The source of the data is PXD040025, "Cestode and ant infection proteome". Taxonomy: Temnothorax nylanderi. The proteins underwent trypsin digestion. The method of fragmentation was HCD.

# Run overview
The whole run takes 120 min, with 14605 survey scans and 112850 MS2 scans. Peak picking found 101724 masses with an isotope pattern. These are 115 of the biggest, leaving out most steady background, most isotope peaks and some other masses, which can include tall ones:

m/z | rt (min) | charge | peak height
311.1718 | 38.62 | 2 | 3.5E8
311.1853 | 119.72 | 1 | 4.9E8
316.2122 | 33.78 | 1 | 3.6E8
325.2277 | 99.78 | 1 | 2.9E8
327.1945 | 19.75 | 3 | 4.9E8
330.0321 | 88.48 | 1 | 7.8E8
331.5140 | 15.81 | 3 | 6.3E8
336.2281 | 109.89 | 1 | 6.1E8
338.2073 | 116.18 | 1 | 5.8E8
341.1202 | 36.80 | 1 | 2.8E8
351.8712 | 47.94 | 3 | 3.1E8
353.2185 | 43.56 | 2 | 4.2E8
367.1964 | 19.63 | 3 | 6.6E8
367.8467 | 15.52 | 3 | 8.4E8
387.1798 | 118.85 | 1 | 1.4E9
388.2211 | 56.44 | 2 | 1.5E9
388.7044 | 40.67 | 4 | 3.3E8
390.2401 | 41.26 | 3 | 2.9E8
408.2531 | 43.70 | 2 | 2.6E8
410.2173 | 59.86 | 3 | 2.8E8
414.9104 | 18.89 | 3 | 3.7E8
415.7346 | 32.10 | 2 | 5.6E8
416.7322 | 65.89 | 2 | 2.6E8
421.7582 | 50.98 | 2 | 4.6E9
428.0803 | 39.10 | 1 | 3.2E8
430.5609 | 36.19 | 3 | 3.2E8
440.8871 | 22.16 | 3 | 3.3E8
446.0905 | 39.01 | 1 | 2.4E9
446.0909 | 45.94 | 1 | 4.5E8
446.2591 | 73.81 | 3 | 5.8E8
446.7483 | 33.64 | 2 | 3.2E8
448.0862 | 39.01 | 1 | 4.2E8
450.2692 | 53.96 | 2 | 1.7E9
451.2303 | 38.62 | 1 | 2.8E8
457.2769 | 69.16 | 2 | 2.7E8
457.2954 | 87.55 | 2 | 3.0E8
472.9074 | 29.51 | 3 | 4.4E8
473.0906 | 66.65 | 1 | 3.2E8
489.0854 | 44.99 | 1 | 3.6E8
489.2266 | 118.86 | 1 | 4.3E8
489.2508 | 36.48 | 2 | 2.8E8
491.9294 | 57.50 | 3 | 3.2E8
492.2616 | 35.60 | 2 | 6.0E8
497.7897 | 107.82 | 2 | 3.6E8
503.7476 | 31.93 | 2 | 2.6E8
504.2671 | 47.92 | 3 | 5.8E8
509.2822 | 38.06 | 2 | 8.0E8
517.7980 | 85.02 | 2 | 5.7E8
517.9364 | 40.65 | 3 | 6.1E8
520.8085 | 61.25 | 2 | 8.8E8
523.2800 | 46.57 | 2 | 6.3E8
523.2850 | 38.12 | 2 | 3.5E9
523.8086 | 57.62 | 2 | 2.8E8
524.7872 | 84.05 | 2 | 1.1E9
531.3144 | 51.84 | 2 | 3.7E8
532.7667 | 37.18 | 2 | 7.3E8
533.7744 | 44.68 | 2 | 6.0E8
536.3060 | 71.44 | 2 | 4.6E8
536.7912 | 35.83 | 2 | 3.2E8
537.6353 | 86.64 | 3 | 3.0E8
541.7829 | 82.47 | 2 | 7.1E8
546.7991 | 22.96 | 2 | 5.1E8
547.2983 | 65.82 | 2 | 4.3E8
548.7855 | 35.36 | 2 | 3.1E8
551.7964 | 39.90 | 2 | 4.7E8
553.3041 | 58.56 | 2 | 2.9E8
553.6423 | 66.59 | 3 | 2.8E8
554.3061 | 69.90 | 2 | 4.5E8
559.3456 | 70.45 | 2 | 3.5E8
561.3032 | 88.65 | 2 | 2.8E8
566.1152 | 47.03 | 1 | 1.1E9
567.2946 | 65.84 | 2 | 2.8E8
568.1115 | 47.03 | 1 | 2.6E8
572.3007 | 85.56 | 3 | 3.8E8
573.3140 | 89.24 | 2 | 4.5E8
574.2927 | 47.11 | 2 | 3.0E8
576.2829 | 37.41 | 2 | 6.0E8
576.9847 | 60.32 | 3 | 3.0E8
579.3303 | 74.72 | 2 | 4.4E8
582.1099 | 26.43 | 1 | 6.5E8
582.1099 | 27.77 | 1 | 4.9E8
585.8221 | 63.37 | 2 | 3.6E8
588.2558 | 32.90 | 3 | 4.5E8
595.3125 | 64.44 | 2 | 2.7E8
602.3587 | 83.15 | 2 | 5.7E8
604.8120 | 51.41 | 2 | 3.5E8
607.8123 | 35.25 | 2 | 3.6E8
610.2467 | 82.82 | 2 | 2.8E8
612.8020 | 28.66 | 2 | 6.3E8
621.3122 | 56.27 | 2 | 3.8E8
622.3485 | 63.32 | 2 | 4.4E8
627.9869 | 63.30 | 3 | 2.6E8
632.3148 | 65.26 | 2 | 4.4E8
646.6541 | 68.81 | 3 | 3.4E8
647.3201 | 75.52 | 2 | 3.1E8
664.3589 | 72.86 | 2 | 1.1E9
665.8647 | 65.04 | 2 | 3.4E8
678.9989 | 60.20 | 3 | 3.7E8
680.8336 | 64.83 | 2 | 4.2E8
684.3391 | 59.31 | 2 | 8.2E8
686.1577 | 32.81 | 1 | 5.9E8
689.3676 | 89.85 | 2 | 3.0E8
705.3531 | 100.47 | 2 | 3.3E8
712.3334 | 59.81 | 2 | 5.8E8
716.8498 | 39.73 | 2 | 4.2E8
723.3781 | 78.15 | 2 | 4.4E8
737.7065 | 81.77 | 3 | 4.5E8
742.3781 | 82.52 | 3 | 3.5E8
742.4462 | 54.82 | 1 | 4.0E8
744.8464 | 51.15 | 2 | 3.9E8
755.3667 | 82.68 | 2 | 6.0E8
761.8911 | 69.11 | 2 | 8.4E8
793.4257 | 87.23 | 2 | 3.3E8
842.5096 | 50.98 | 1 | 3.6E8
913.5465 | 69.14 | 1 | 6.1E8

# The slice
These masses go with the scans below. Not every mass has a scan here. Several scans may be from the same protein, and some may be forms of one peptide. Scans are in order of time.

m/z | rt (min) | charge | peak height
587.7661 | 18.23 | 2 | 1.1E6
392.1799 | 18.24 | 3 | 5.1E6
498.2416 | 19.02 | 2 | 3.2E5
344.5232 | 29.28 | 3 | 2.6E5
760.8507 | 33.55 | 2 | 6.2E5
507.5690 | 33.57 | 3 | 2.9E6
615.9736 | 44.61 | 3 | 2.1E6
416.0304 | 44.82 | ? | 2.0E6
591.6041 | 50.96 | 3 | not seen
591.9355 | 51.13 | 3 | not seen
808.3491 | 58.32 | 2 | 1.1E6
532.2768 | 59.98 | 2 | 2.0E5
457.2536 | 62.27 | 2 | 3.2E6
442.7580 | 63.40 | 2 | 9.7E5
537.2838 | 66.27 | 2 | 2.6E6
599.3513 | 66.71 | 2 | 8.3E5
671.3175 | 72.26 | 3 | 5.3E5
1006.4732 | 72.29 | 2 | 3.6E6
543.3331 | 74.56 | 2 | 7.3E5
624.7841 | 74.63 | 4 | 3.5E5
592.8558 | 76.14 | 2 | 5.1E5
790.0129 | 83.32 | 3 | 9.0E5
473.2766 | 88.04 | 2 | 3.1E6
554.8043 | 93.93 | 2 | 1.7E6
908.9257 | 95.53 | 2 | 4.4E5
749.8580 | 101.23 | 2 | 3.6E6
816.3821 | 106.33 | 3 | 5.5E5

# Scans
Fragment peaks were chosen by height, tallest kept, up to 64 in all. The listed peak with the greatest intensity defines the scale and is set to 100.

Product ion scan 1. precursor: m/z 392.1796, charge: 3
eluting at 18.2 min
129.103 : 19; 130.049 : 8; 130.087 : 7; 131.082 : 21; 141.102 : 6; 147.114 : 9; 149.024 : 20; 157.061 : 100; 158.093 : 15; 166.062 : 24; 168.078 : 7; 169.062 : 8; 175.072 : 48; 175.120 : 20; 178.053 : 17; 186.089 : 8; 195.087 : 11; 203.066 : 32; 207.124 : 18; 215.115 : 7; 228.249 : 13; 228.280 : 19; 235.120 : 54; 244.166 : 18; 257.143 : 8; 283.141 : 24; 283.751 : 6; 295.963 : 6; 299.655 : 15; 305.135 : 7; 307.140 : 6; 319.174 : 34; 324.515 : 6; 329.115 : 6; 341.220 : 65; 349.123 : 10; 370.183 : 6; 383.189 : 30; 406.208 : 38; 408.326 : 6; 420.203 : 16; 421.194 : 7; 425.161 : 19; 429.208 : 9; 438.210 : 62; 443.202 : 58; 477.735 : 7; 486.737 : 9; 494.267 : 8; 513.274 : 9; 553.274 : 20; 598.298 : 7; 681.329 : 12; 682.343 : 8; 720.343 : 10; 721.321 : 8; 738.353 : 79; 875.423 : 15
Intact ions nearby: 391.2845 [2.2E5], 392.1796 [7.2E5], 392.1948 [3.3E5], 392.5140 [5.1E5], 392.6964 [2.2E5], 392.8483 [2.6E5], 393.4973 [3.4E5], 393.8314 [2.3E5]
Ranked matches:
1. SDPHGQFSSGR	99%
From: Collagen alpha-1(IV) chain (LOC112465750, A0A6J1R8U7, Temnothorax curvispinosus)
Peak annotations: 175.120 is y1, 319.174 is y3, 406.208 is y4, 553.274 is y5, 681.329 is y6, 738.353 is y7, 875.423 is y8, 438.210 is y8(2+), 486.737 is y9(2+), 203.066 is b2, 158.093 is y1-17, 215.115 is y2-17, 720.343 is y7-18, 721.321 is y7-17, 429.208 is y8-18(2+), 477.735 is y9-18(2+), 175.072 is a2, 420.203 is internal PHGQ

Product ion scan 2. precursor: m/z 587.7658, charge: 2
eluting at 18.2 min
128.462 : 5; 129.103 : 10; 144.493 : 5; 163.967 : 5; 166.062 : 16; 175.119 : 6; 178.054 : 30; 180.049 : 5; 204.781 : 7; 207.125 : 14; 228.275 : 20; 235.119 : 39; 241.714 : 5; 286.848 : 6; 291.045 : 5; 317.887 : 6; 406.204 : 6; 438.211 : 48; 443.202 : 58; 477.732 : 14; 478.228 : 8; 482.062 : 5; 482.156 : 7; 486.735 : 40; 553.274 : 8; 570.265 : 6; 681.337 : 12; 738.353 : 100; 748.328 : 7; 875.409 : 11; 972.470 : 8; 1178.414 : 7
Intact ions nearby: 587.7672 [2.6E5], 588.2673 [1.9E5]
Same neutral mass as scan 1, at another charge and at about the same time. The peaks in common include scan 1's y1, y4, y5, y6, y7, y8, y8(2+) and y9(2+).
Ranked matches:
1. SDPHGQFSSGR	99%
From: Collagen alpha-1(IV) chain (LOC112465750, A0A6J1R8U7, Temnothorax curvispinosus)
Peak annotations: 175.119 is y1, 406.204 is y4, 553.274 is y5, 681.337 is y6, 738.353 is y7, 875.409 is y8, 438.211 is y8(2+), 972.470 is y9, 486.735 is y9(2+), 477.732 is y9-18(2+), 478.228 is y9-17(2+), 207.125 is internal PH-28, 235.119 is internal PH

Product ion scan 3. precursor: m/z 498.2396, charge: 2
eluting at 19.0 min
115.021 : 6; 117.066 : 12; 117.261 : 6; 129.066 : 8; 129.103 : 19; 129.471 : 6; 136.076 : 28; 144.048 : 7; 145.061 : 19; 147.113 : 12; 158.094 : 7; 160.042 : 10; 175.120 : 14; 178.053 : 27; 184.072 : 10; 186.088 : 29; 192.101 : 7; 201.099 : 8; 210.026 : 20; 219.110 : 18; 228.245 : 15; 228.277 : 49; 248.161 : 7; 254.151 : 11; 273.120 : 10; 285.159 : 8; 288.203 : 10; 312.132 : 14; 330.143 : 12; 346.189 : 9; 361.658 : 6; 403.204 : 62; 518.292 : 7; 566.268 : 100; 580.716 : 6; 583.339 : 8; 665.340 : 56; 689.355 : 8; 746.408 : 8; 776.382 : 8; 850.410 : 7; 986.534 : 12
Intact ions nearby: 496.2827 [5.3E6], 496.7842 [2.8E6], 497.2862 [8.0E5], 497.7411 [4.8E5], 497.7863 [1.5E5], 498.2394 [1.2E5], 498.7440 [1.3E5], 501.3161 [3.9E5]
Ranked matches:
1. GSGQVYGGGGR via the M+1 peak	99%
From: Collagen alpha-1(IV) chain (LOC112465750, A0A6J1R8U7, Temnothorax curvispinosus)
Peak annotations: 175.120 is y1, 346.189 is y4, 403.204 is y5, 566.268 is y6, 665.340 is y7, 850.410 is y9, 145.061 is b2, 330.143 is b4, 158.094 is y1-17, 776.382 is y8-17, 184.072 is b3-18, 312.132 is b4-18, 117.066 is a2, 186.088 is internal GQ, 273.120 is internal SGQ, 285.159 is internal GQV, 136.076 is imm(Y)

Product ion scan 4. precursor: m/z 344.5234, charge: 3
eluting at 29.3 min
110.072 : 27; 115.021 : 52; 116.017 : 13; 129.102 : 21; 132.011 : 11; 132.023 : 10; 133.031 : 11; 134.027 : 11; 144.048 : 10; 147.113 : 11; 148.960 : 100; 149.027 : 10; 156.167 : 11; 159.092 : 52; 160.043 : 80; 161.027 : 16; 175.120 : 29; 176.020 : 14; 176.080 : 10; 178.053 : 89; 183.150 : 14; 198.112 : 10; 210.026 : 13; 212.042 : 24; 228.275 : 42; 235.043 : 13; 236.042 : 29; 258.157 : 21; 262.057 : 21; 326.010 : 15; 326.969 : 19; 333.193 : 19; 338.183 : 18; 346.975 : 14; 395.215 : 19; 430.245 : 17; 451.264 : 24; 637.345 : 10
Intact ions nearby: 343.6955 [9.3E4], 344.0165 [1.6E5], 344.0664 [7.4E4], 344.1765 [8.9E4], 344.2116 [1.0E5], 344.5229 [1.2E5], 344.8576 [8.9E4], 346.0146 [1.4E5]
Ranked matches:
1. TRHWLYR	95%
From: Collagen alpha-1(IV) chain (LOC112465750, A0A6J1R8U7, Temnothorax curvispinosus)
Peak annotations: 175.120 is y1, 338.183 is y2, 451.264 is y3, 637.345 is y4, 258.157 is b2, 395.215 is b3, 198.112 is b3(2+), 110.072 is imm(H), 159.092 is imm(W)

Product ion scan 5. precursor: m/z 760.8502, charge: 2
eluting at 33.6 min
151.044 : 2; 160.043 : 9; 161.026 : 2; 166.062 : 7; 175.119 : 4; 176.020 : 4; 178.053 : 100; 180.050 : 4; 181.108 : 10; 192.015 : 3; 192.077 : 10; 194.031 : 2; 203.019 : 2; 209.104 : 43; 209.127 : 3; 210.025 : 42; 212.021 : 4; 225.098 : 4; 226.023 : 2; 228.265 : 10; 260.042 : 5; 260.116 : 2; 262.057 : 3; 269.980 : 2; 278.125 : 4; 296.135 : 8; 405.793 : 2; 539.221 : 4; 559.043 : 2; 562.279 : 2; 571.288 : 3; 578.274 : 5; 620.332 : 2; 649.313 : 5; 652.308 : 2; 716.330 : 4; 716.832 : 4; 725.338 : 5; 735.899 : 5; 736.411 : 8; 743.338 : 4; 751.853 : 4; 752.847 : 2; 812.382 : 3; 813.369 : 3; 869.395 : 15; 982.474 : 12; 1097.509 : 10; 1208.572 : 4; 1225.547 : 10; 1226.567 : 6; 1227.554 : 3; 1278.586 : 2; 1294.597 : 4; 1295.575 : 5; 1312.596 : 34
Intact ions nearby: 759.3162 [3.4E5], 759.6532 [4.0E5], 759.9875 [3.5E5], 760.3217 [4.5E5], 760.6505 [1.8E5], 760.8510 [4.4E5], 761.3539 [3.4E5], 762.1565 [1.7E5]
Ranked matches:
1. AHSQDLGYAGSC(+57.02)VR	99%
From: Collagen alpha-1(IV) chain (LOC112465750, A0A6J1R8U7, Temnothorax curvispinosus)
Peak annotations: 175.119 is y1, 578.274 is y5, 649.313 is y6, 812.382 is y7, 869.395 is y8, 982.474 is y9, 1097.509 is y10, 1225.547 is y11, 1312.596 is y12, 725.338 is y13(2+), 209.104 is b2, 296.135 is b3, 539.221 is b5, 652.308 is b6, 1294.597 is y12-18, 1295.575 is y12-17, 716.330 is y13-18(2+), 278.125 is b3-18, 181.108 is a2, 751.853 is p-18(2+), 225.098 is internal HS, 716.832 is y13-18(2+) iso1

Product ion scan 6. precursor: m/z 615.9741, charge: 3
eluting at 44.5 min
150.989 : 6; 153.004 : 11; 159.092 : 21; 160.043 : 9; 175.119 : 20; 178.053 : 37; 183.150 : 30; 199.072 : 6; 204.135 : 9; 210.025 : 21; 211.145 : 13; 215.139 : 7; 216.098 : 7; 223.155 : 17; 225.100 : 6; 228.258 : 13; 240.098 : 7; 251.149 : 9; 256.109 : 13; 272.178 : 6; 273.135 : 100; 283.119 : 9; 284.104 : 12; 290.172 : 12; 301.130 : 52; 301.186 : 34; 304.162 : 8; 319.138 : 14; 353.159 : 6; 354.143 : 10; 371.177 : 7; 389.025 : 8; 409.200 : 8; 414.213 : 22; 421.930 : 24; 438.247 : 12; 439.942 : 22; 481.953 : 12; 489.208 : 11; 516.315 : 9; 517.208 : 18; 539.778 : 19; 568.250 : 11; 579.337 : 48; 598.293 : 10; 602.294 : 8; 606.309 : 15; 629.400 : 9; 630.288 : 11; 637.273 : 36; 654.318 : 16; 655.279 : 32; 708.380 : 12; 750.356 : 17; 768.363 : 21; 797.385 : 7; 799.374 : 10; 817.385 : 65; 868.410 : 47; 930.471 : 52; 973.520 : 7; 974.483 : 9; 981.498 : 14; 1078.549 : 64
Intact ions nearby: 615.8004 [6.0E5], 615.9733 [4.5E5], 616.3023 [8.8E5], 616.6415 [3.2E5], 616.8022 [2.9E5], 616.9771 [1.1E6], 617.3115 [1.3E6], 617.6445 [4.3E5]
Ranked matches:
1. HSQSQSIPIC(+57.02)EPGHIR	99%
From: Collagen alpha-1(IV) chain (LOC112465750, A0A6J1R8U7, Temnothorax curvispinosus)
Peak annotations: 175.119 is y1, 579.337 is y5, 290.172 is y5(2+), 708.380 is y6, 868.410 is y7, 981.498 is y8, 1078.549 is y9, 539.778 is y9(2+), 225.100 is b2, 353.159 is b3, 568.250 is b5, 655.279 is b6, 768.363 is b7, 637.273 is b6-18, 319.138 is b6-18(2+), 750.356 is b7-18, 371.177 is internal PIC(+57.02)
Likely also present: NWIYSEHPGK (2+), giving 204.135 is y2, 301.130 is b2, 301.186 is y3, 414.213 is b3, 438.247 is y4, 654.318 is y6, 817.385 is y7, 930.471 is y8

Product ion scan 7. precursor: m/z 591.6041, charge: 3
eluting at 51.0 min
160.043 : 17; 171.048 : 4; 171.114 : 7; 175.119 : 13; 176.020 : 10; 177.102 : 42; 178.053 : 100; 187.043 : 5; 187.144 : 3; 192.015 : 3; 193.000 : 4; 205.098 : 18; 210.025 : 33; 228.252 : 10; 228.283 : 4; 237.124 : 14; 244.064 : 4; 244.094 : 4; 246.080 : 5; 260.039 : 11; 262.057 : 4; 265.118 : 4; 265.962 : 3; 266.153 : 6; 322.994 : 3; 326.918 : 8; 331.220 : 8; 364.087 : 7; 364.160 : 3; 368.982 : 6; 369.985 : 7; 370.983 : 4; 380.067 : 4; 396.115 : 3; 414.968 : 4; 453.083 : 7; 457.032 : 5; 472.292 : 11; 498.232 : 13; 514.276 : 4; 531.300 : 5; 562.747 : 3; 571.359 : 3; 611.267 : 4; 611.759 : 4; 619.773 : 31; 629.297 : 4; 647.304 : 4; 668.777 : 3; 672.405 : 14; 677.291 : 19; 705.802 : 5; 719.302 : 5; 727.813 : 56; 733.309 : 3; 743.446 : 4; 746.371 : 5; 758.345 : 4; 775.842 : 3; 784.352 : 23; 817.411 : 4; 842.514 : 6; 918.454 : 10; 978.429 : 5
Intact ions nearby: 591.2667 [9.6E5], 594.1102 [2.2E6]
Ranked matches:
1. GFITDNEGYEDAERR via the M+1 peak	99%
From: Collagen alpha-1(IV) chain (LOC112465750, A0A6J1R8U7, Temnothorax curvispinosus)
Peak annotations: 175.119 is y1, 331.220 is y2, 531.300 is y4, 266.153 is y4(2+), 498.232 is y8(2+), 562.747 is y9(2+), 619.773 is y10(2+), 677.291 is y11(2+), 727.813 is y12(2+), 784.352 is y13(2+), 205.098 is b2, 514.276 is y4-17, 629.297 is y5-17, 758.345 is y6-17, 978.429 is y8-17, 611.267 is y10-17(2+), 668.777 is y11-17(2+), 719.302 is y12-17(2+), 775.842 is y13-17(2+), 177.102 is a2, 244.094 is internal NE

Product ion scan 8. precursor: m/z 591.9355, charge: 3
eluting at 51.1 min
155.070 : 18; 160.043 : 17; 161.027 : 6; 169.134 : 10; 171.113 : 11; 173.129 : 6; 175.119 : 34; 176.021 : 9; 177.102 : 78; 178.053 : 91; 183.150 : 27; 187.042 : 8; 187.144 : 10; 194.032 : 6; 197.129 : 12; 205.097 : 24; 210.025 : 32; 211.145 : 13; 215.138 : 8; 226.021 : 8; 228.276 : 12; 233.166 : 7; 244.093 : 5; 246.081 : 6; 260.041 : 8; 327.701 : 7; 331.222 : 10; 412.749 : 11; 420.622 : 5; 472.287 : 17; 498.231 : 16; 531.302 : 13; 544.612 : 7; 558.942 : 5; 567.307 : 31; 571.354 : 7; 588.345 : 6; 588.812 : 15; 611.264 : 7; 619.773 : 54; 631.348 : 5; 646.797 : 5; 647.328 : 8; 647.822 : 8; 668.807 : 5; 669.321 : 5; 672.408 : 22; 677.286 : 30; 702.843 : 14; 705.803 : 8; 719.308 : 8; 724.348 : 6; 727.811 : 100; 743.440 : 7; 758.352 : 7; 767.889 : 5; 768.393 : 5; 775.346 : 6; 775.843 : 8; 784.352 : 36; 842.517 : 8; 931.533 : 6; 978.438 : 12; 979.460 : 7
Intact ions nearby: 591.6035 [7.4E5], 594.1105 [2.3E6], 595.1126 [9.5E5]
Ranked matches:
1. GFITDNEGYEDAERR via the M+2 peak	99%
From: Collagen alpha-1(IV) chain (LOC112465750, A0A6J1R8U7, Temnothorax curvispinosus)
Peak annotations: 175.119 is y1, 331.222 is y2, 531.302 is y4, 498.231 is y8(2+), 619.773 is y10(2+), 677.286 is y11(2+), 727.811 is y12(2+), 784.352 is y13(2+), 205.097 is b2, 611.264 is y10-17(2+), 775.346 is y13-18(2+), 775.843 is y13-17(2+), 177.102 is a2, 187.144 is internal IT-28, 197.129 is internal IT-18, 215.138 is internal IT, 244.093 is internal NE

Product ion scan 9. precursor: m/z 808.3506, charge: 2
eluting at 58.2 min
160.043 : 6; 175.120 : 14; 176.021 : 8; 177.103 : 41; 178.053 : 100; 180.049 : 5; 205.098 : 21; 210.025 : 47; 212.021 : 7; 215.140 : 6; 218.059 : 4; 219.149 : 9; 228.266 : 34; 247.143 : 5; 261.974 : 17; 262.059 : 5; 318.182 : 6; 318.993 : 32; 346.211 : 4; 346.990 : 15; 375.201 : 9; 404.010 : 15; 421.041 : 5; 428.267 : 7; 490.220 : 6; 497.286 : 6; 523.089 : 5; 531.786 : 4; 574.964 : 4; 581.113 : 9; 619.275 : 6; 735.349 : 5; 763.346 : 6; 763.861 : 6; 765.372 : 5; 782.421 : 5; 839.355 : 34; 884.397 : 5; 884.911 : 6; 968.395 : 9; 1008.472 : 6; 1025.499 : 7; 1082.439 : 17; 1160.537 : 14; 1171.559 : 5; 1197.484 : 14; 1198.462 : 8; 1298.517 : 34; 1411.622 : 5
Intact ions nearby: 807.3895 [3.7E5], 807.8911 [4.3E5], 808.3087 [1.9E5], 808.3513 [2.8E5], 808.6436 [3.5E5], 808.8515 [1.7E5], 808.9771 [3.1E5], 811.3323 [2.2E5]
Ranked matches:
1. GFITDNEGYEDAER	99%
From: Collagen alpha-1(IV) chain (LOC112465750, A0A6J1R8U7, Temnothorax curvispinosus)
Peak annotations: 175.120 is y1, 375.201 is y3, 490.220 is y4, 619.275 is y5, 839.355 is y7, 968.395 is y8, 1082.439 is y9, 1197.484 is y10, 1298.517 is y11, 1411.622 is y12, 205.098 is b2, 318.182 is b3, 177.103 is a2

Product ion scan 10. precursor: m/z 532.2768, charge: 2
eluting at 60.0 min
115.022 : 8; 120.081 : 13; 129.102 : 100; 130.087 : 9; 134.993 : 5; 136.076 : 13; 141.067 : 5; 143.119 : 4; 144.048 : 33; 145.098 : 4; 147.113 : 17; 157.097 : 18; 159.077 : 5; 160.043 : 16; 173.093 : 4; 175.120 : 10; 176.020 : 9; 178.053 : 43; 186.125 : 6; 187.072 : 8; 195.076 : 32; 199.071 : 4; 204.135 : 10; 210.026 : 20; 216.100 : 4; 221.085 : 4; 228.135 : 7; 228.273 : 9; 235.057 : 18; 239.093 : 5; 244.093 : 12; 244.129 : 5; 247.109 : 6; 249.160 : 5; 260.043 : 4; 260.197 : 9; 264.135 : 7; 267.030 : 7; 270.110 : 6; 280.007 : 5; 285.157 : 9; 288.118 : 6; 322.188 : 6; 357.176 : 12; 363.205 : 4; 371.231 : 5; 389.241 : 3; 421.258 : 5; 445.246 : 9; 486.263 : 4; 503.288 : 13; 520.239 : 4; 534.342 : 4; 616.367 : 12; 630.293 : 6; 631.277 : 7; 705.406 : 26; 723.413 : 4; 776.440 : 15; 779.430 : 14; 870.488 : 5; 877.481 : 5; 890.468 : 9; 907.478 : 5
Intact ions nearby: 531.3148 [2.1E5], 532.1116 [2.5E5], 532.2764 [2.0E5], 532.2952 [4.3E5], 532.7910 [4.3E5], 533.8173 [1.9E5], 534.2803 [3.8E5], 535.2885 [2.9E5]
Ranked matches:
1. ADTAGNLVFR	90%
From: Succinyl-CoA:3-ketoacid-coenzyme A transferase (LOC112459018, A0A6J1QBE3, Temnothorax curvispinosus)
Peak annotations: 175.120 is y1, 322.188 is y2, 421.258 is y3, 534.342 is y4, 705.406 is y6, 776.440 is y7, 877.481 is y8, 187.072 is b2, 288.118 is b3, 270.110 is b3-18, 159.077 is a2, 120.081 is imm(F)

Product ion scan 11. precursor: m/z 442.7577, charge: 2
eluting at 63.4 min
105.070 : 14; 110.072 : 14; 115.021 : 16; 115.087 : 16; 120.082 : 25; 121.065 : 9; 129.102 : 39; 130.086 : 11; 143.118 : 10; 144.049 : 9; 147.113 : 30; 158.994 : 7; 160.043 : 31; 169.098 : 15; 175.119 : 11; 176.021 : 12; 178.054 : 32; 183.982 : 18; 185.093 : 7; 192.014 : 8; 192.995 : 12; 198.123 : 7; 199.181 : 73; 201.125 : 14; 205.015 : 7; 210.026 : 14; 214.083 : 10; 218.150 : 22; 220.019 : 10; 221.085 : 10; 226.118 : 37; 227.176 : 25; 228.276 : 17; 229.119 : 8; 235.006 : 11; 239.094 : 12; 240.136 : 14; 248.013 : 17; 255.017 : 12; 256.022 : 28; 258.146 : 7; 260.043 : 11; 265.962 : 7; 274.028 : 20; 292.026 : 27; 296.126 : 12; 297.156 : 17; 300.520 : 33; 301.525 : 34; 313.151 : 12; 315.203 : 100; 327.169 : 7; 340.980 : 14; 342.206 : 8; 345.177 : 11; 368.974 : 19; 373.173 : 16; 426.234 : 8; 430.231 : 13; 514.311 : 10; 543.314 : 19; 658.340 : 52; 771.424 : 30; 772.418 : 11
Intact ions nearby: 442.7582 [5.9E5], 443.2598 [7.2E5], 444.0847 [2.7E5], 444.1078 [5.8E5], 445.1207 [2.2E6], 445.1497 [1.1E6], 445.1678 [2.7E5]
Ranked matches:
1. LLDIDPAK	99%
From: acetyl-CoA C-acetyltransferase (LOC112457484, A0A6J1Q2G5, Temnothorax curvispinosus)
Peak annotations: 147.113 is y1, 218.150 is y2, 315.203 is y3, 430.231 is y4, 543.314 is y5, 658.340 is y6, 771.424 is y7, 227.176 is b2, 342.206 is b3, 129.102 is y1-18, 130.086 is y1-17, 201.125 is y2-17, 199.181 is a2

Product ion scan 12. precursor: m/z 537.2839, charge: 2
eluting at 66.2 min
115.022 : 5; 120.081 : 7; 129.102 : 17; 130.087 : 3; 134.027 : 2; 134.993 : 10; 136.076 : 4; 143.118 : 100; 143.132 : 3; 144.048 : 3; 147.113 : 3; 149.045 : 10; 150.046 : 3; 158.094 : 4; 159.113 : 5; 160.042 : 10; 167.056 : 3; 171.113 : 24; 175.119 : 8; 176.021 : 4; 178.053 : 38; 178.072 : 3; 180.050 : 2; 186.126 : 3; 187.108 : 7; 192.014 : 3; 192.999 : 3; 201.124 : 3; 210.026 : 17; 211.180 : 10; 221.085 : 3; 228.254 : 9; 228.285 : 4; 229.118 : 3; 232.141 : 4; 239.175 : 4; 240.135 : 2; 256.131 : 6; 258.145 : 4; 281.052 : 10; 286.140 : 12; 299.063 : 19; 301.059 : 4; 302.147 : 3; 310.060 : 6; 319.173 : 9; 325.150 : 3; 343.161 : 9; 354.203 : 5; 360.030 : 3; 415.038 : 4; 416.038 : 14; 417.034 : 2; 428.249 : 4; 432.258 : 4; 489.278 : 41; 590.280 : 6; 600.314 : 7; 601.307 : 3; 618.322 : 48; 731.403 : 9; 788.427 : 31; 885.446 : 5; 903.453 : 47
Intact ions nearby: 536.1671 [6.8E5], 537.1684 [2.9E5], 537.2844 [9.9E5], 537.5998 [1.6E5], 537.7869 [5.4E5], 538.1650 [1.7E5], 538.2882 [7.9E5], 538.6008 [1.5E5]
Ranked matches:
1. GIDGLEGLSGR	99%
From: Collagen alpha-1(IV) chain (LOC112465750, A0A6J1R8U7, Temnothorax curvispinosus)
Peak annotations: 175.119 is y1, 232.141 is y2, 319.173 is y3, 432.258 is y4, 489.278 is y5, 618.322 is y6, 731.403 is y7, 788.427 is y8, 903.453 is y9, 171.113 is b2, 286.140 is b3, 343.161 is b4, 158.094 is y1-17, 302.147 is y3-17, 600.314 is y6-18, 885.446 is y9-18, 325.150 is b4-18, 143.118 is a2, 258.145 is a3, 201.124 is internal LS, 229.118 is internal ID

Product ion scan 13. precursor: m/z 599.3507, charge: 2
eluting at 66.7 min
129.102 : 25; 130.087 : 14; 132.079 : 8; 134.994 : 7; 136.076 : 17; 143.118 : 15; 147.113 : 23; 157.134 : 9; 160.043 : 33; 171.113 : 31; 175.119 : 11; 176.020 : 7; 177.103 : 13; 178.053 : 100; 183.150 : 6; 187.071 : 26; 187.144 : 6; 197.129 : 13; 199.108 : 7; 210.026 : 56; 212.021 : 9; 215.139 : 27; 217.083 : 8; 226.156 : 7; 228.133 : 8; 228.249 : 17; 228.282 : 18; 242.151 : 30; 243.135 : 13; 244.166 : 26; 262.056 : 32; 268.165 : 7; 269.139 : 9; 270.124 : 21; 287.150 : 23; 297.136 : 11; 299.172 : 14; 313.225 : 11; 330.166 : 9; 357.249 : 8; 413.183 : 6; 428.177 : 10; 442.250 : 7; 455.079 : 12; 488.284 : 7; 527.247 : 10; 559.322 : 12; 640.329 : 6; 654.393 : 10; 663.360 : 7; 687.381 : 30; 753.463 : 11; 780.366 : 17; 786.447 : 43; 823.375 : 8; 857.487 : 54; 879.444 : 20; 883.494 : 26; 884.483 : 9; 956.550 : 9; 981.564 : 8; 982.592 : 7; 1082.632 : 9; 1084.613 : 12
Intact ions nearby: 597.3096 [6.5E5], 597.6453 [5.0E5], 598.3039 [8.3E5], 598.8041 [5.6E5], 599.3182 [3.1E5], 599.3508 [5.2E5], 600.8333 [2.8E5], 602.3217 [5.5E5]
Ranked matches:
1. LGAVAVQAAIER	99%
From: acetyl-CoA C-acetyltransferase (LOC112457484, A0A6J1Q2G5, Temnothorax curvispinosus)
Peak annotations: 175.119 is y1, 488.284 is y4, 559.322 is y5, 687.381 is y6, 786.447 is y7, 857.487 is y8, 956.550 is y9, 1084.613 is y11, 171.113 is b2, 242.151 is b3, 143.118 is a2, 228.133 is internal GAV, 299.172 is internal AVQ

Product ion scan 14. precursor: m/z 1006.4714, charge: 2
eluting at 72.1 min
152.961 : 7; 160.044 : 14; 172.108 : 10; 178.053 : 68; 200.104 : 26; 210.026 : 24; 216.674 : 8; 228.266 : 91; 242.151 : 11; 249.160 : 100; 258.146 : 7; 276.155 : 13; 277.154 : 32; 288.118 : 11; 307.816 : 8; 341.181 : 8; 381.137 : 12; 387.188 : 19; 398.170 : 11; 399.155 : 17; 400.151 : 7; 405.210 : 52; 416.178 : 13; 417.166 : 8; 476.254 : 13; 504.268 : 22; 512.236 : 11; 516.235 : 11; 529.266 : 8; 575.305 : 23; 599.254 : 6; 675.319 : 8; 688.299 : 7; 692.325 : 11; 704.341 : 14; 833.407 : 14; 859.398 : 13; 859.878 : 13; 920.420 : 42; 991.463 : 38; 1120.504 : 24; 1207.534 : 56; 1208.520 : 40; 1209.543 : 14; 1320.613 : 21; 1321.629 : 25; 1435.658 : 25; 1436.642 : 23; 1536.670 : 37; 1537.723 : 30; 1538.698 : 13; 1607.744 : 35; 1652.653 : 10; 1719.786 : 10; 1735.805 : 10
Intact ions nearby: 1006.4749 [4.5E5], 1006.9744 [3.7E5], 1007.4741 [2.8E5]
Ranked matches:
1. YIQATDLSEASEEAVEEK	99%
From: Cofilin/actin-depolymerizing factor homolog (LOC112461443, A0A6J1QKM3, Temnothorax curvispinosus)
Peak annotations: 276.155 is y2, 504.268 is y4, 575.305 is y5, 704.341 is y6, 920.420 is y8, 991.463 is y9, 1120.504 is y10, 1207.534 is y11, 1320.613 is y12, 1435.658 is y13, 1536.670 is y14, 1735.805 is y16, 277.154 is b2, 405.210 is b3, 476.254 is b4, 692.325 is b6, 1607.744 is b15, 258.146 is y2-18, 387.188 is y3-18, 859.398 is y16-18(2+), 859.878 is y16-17(2+), 1719.786 is b16-17, 249.160 is a2, 172.108 is internal QA-28, 200.104 is internal QA, 242.151 is internal IQ, 288.118 is internal ATD, 416.178 is internal QATD

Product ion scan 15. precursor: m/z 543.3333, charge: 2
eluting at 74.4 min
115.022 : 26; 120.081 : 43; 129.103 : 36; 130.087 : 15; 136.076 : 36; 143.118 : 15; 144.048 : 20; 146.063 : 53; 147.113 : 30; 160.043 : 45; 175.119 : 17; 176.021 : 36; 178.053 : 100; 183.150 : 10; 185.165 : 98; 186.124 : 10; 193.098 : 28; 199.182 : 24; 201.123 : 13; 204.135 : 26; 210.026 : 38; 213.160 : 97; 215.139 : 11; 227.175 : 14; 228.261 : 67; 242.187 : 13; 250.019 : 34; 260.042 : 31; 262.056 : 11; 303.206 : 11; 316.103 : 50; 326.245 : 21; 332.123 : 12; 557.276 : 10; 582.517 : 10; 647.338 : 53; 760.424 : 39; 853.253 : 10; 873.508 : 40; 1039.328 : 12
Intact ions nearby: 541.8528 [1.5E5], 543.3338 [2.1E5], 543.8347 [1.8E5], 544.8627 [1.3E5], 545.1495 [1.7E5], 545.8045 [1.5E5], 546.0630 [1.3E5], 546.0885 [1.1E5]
Ranked matches:
1. LVLLGESAVGK	95%
From: small monomeric GTPase (LOC112456692, A0A6J1PZ27, Temnothorax curvispinosus)
Peak annotations: 147.113 is y1, 204.135 is y2, 303.206 is y3, 647.338 is y7, 760.424 is y8, 873.508 is y9, 213.160 is b2, 326.245 is b3, 129.103 is y1-18, 130.087 is y1-17, 186.124 is y2-18, 185.165 is a2

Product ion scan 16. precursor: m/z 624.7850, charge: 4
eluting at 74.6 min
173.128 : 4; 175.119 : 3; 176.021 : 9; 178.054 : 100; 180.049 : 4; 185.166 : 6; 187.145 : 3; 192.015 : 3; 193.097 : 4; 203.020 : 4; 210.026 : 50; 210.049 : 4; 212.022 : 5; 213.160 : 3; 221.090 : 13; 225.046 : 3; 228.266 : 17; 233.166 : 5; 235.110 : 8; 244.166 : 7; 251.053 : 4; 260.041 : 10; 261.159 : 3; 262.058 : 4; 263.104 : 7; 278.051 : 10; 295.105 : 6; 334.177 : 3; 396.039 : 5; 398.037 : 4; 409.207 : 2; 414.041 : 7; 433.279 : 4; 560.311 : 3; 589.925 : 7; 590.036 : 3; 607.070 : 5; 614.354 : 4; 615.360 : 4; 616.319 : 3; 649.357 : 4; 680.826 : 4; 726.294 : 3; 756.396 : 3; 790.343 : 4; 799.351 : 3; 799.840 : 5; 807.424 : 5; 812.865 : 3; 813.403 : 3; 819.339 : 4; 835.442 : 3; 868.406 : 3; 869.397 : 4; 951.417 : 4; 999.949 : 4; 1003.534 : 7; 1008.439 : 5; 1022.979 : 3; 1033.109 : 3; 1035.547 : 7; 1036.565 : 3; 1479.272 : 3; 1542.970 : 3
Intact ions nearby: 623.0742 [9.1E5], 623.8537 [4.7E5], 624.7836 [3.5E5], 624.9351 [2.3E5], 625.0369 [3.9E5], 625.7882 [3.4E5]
Ranked matches:
1. YGLFDFEYTHQC(+57.02)QGTSEASKK	90%
From: Cofilin/actin-depolymerizing factor homolog (LOC112461443, A0A6J1QKM3, Temnothorax curvispinosus)
Peak annotations: 433.279 is y4, 649.357 is y6, 807.424 is y8, 680.826 is y12(2+), 812.865 is y14(2+), 1008.439 is y17(2+), 221.090 is b2, 334.177 is b3, 868.406 is y15-18(2+), 193.097 is a2

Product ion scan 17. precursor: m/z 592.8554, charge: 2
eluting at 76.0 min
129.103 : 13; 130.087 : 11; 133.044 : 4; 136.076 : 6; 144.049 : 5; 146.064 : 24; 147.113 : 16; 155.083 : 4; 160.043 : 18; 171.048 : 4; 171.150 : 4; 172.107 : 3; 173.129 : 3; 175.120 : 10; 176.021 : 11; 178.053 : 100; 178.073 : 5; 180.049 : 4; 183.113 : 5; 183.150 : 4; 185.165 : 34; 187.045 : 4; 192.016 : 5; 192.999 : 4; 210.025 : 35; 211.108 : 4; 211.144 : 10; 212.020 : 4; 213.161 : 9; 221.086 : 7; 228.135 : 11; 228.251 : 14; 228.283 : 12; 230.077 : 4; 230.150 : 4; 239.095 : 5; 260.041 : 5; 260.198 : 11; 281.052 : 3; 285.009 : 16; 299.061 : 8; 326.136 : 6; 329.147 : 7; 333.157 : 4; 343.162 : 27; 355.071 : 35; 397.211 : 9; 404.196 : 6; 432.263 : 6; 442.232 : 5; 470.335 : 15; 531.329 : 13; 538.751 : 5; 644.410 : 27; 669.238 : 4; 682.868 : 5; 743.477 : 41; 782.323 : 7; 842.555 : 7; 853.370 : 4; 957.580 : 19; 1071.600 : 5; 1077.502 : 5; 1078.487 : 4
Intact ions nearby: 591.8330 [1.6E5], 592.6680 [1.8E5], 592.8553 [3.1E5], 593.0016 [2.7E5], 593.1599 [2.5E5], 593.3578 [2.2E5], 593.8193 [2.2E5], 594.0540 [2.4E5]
Ranked matches:
1. LNDVVIVSAVR	99%
From: acetyl-CoA C-acetyltransferase (LOC112457484, A0A6J1Q2G5, Temnothorax curvispinosus)
Peak annotations: 175.120 is y1, 432.263 is y4, 531.329 is y5, 644.410 is y6, 743.477 is y7, 842.555 is y8, 957.580 is y9, 228.135 is b2, 343.162 is b3, 442.232 is b4, 211.108 is b2-17, 326.136 is b3-17, 329.147 is internal NDV

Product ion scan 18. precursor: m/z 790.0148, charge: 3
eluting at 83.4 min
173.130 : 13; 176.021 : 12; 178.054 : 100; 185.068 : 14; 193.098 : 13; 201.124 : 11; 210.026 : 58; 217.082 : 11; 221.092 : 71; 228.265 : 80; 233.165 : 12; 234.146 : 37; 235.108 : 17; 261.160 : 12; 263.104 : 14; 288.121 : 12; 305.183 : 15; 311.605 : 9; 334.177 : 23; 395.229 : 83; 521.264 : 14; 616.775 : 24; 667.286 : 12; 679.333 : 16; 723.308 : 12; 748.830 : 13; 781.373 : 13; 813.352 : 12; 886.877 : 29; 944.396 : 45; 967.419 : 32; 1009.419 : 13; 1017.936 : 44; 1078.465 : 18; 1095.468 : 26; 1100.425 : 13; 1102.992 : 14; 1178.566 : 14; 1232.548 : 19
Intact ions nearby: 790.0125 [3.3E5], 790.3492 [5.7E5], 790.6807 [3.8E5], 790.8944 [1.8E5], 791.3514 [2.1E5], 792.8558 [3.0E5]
Compared with scan 16, this peptide measures about 128.09 Da lighter. Recurring here: that scan's b2 and b3. Shifted by that mass, divided by the ion's charge: scan 16's y4 to 305.183 (y3 here), y6 to 521.264 (y5 here), y8 to 679.333 (y7 here), y12(2+) to 616.775 (y11(2+) here), y14(2+) to 748.830 (y13(2+) here).
Ranked matches:
1. YGLFDFEYTHQC(+57.02)QGTSEASK	99%
From: Cofilin/actin-depolymerizing factor homolog (LOC112461443, A0A6J1QKM3, Temnothorax curvispinosus)
Peak annotations: 234.146 is y2, 305.183 is y3, 521.264 is y5, 679.333 is y7, 967.419 is y9, 1095.468 is y10, 1232.548 is y11, 616.775 is y11(2+), 667.286 is y12(2+), 748.830 is y13(2+), 813.352 is y14(2+), 886.877 is y15(2+), 944.396 is y16(2+), 1017.936 is y17(2+), 1102.992 is y19(2+), 221.092 is b2, 334.177 is b3, 1078.465 is y10-17, 1009.419 is y17-17(2+), 193.098 is a2, 217.082 is internal SE, 233.165 is internal LF-28, 235.108 is internal FD-28, 261.160 is internal LF, 263.104 is internal FD, 288.121 is internal SEA

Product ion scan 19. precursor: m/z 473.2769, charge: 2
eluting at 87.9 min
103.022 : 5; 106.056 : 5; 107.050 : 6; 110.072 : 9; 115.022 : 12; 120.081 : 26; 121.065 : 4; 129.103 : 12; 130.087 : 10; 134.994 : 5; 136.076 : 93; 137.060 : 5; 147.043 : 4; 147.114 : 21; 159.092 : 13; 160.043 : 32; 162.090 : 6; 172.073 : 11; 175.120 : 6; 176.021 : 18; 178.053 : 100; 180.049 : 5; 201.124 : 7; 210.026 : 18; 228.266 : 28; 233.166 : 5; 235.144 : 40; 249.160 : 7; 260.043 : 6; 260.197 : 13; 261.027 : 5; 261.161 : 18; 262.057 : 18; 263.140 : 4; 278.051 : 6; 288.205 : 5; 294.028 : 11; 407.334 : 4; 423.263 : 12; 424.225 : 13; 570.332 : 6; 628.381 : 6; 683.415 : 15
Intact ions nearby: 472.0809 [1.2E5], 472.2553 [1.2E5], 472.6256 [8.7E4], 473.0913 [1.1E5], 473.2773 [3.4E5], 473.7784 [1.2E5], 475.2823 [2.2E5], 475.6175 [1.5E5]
Ranked matches:
1. YVIFYIK	98%
From: Cofilin/actin-depolymerizing factor homolog (LOC112461443, A0A6J1QKM3, Temnothorax curvispinosus)
Peak annotations: 147.114 is y1, 260.197 is y2, 423.263 is y3, 570.332 is y4, 683.415 is y5, 263.140 is b2, 129.103 is y1-18, 130.087 is y1-17, 235.144 is a2, 424.225 is internal IFY, 120.081 is imm(F), 136.076 is imm(Y)

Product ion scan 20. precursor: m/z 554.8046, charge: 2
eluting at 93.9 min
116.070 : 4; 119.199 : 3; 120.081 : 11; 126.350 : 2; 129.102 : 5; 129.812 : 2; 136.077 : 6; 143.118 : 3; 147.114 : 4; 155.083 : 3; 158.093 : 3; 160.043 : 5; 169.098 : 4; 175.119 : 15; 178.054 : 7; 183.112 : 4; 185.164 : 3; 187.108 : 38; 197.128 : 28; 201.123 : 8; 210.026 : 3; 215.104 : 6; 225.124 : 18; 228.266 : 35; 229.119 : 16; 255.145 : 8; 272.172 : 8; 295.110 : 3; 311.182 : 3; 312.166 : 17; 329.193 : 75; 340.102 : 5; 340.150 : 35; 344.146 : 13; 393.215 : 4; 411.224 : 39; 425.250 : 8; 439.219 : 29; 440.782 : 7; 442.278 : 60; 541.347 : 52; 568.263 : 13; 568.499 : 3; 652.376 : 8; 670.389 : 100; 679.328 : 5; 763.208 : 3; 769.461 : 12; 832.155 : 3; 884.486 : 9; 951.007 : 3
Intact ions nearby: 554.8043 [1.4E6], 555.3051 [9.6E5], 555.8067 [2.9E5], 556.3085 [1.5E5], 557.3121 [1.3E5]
Ranked matches:
1. (-17.03)-QIDVEVIGPR	99%
From: Cofilin/actin-depolymerizing factor homolog (LOC112461443, A0A6J1QKM3, Temnothorax curvispinosus)
Peak annotations: 175.119 is y1, 272.172 is y2, 329.193 is y3, 442.278 is y4, 541.347 is y5, 670.389 is y6, 769.461 is y7, 884.486 is y8, 225.124 is b2, 340.150 is b3, 439.219 is b4, 568.263 is b5, 158.093 is y1-17, 255.145 is y2-17, 311.182 is y3-18, 312.166 is y3-17, 425.250 is y4-17, 652.376 is y6-18, 197.128 is a2, 411.224 is a4, 155.083 is internal GP, 187.108 is internal DV-28, 201.123 is internal ID-28, 215.104 is internal DV, 229.119 is internal ID, 344.146 is internal DVE

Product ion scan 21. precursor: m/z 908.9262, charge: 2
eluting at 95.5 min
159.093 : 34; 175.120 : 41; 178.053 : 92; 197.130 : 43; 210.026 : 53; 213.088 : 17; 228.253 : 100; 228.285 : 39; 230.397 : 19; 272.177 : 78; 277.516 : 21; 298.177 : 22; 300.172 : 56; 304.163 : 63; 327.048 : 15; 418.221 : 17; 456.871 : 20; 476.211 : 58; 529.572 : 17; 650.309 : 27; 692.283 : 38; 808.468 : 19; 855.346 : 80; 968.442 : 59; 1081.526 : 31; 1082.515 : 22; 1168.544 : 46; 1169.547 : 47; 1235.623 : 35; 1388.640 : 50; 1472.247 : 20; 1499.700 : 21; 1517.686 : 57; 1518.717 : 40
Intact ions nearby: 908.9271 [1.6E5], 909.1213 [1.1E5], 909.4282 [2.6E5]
Ranked matches:
1. LWEGYSLLYTDGDER	99%
From: Collagen alpha-1(IV) chain (LOC112465750, A0A6J1R8U7, Temnothorax curvispinosus)
Peak annotations: 175.120 is y1, 304.163 is y2, 476.211 is y4, 692.283 is y6, 855.346 is y7, 968.442 is y8, 1081.526 is y9, 1168.544 is y10, 1388.640 is y12, 1517.686 is y13, 300.172 is b2, 272.177 is a2, 159.093 is imm(W), 1169.547 is y10 iso1

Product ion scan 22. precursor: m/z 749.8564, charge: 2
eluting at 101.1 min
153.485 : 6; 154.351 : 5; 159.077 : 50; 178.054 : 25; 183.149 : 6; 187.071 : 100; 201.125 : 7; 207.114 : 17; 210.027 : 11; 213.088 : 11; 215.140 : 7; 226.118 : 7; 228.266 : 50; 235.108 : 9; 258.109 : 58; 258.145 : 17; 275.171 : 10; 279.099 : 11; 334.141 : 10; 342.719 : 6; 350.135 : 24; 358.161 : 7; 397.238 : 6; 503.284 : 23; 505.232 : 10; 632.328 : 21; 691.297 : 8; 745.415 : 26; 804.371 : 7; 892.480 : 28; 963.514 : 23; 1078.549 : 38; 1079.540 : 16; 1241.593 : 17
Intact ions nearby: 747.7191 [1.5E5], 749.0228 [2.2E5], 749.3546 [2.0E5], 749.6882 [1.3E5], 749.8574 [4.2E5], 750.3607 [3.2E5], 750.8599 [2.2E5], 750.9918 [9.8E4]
Ranked matches:
1. DAAYDAFLEDLQK	99%
From: Cofilin/actin-depolymerizing factor homolog (LOC112461443, A0A6J1QKM3, Temnothorax curvispinosus)
Peak annotations: 275.171 is y2, 503.284 is y4, 632.328 is y5, 745.415 is y6, 892.480 is y7, 963.514 is y8, 1078.549 is y9, 1241.593 is y10, 187.071 is b2, 258.109 is b3, 258.145 is y2-17, 159.077 is a2, 207.114 is internal AY-28, 235.108 is internal AY, 279.099 is internal YD, 334.141 is internal DAF, 350.135 is internal AYD, 358.161 is internal LED, 505.232 is internal FLED

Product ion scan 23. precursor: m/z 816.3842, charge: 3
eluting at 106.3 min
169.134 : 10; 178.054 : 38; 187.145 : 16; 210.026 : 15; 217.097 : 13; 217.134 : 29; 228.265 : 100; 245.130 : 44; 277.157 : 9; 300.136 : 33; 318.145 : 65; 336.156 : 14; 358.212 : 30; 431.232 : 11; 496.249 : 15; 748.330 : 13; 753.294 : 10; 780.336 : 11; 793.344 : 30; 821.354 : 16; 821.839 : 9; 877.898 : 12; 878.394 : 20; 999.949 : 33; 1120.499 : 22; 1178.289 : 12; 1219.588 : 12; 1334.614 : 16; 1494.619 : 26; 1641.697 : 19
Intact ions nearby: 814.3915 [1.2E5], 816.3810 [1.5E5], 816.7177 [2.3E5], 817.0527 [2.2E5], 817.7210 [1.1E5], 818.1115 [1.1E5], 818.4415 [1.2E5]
Ranked matches:
1. FSTIPFLFC(+57.02)DVNNVC(+57.02)HYASR	90%
From: Collagen alpha-1(IV) chain (LOC112465750, A0A6J1R8U7, Temnothorax curvispinosus)
Peak annotations: 496.249 is y4, 793.344 is y6, 1120.499 is y9, 1334.614 is y11, 1494.619 is y12, 1641.697 is y13, 821.354 is y13(2+), 877.898 is y14(2+), 999.949 is y16(2+), 336.156 is b3, 217.097 is b2-18, 318.145 is b3-18, 431.232 is b4-18, 217.134 is internal PF-28, 245.130 is internal PF, 358.212 is internal IPF, 780.336 is internal PFLFC(+57.02)D, 878.394 is y14(2+) iso1

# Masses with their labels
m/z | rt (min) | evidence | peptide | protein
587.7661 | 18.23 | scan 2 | SDPHGQFSSGR | Collagen alpha-1(IV) chain (A0A6J1R8U7)
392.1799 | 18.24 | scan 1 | SDPHGQFSSGR | Collagen alpha-1(IV) chain (A0A6J1R8U7)
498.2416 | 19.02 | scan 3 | GSGQVYGGGGR via the M+1 peak | Collagen alpha-1(IV) chain (A0A6J1R8U7)
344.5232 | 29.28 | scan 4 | TRHWLYR | Collagen alpha-1(IV) chain (A0A6J1R8U7)
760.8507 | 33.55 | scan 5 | AHSQDLGYAGSC(+57.02)VR | Collagen alpha-1(IV) chain (A0A6J1R8U7)
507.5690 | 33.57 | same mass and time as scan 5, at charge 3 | AHSQDLGYAGSC(+57.02)VR | Collagen alpha-1(IV) chain (A0A6J1R8U7)
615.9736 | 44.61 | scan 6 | HSQSQSIPIC(+57.02)EPGHIR | Collagen alpha-1(IV) chain (A0A6J1R8U7)
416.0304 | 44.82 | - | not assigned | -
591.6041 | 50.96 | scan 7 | GFITDNEGYEDAERR via the M+1 peak | Collagen alpha-1(IV) chain (A0A6J1R8U7)
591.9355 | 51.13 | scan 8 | GFITDNEGYEDAERR via the M+2 peak | Collagen alpha-1(IV) chain (A0A6J1R8U7)
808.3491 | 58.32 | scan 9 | GFITDNEGYEDAER | Collagen alpha-1(IV) chain (A0A6J1R8U7)
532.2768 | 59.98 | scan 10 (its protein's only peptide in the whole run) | ADTAGNLVFR | Succinyl-CoA:3-ketoacid-coenzyme A transferase (A0A6J1QBE3) (rests on one peptide)
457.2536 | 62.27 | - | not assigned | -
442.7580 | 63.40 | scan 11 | LLDIDPAK | acetyl-CoA C-acetyltransferase (A0A6J1Q2G5)
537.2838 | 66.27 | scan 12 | GIDGLEGLSGR | Collagen alpha-1(IV) chain (A0A6J1R8U7)
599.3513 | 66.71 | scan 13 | LGAVAVQAAIER | acetyl-CoA C-acetyltransferase (A0A6J1Q2G5)
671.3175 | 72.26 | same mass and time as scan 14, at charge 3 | YIQATDLSEASEEAVEEK | Cofilin/actin-depolymerizing factor homolog (A0A6J1QKM3)
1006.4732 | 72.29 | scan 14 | YIQATDLSEASEEAVEEK | Cofilin/actin-depolymerizing factor homolog (A0A6J1QKM3)
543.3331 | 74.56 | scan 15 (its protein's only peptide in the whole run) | LVLLGESAVGK | small monomeric GTPase (A0A6J1PZ27) (rests on one peptide)
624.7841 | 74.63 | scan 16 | YGLFDFEYTHQC(+57.02)QGTSEASKK | Cofilin/actin-depolymerizing factor homolog (A0A6J1QKM3)
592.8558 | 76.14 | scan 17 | LNDVVIVSAVR | acetyl-CoA C-acetyltransferase (A0A6J1Q2G5)
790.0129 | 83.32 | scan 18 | YGLFDFEYTHQC(+57.02)QGTSEASK | Cofilin/actin-depolymerizing factor homolog (A0A6J1QKM3)
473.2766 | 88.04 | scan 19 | YVIFYIK | Cofilin/actin-depolymerizing factor homolog (A0A6J1QKM3)
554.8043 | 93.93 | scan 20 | (-17.03)-QIDVEVIGPR | Cofilin/actin-depolymerizing factor homolog (A0A6J1QKM3)
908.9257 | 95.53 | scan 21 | LWEGYSLLYTDGDER | Collagen alpha-1(IV) chain (A0A6J1R8U7)
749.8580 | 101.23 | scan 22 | DAAYDAFLEDLQK | Cofilin/actin-depolymerizing factor homolog (A0A6J1QKM3)
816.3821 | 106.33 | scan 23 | FSTIPFLFC(+57.02)DVNNVC(+57.02)HYASR | Collagen alpha-1(IV) chain (A0A6J1R8U7)

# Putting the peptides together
- Scans 1, 2, 3, 4, 5, 6, 7, 8, 9, 12, 21 and 23: 10 peptides of Collagen alpha-1(IV) chain (LOC112465750, A0A6J1R8U7, Temnothorax curvispinosus). These scans cover residues 65-79, 94-100, 103-113, 218-228, 566-576, 1772-1816 and 1818-1837 of its 1989 residues.
- Scans 11, 13 and 17: 3 peptides of acetyl-CoA C-acetyltransferase (LOC112457484, A0A6J1Q2G5, Temnothorax curvispinosus). These scans cover residues 24-34, 52-63 and 352-359 of its 413 residues.
- Scans 14, 16, 18, 19, 20 and 22: 6 peptides of Cofilin/actin-depolymerizing factor homolog (LOC112461443, A0A6J1QKM3, Temnothorax curvispinosus). These scans cover residues 26-32, 36-58, 66-86 and 124-141 of its 148 residues.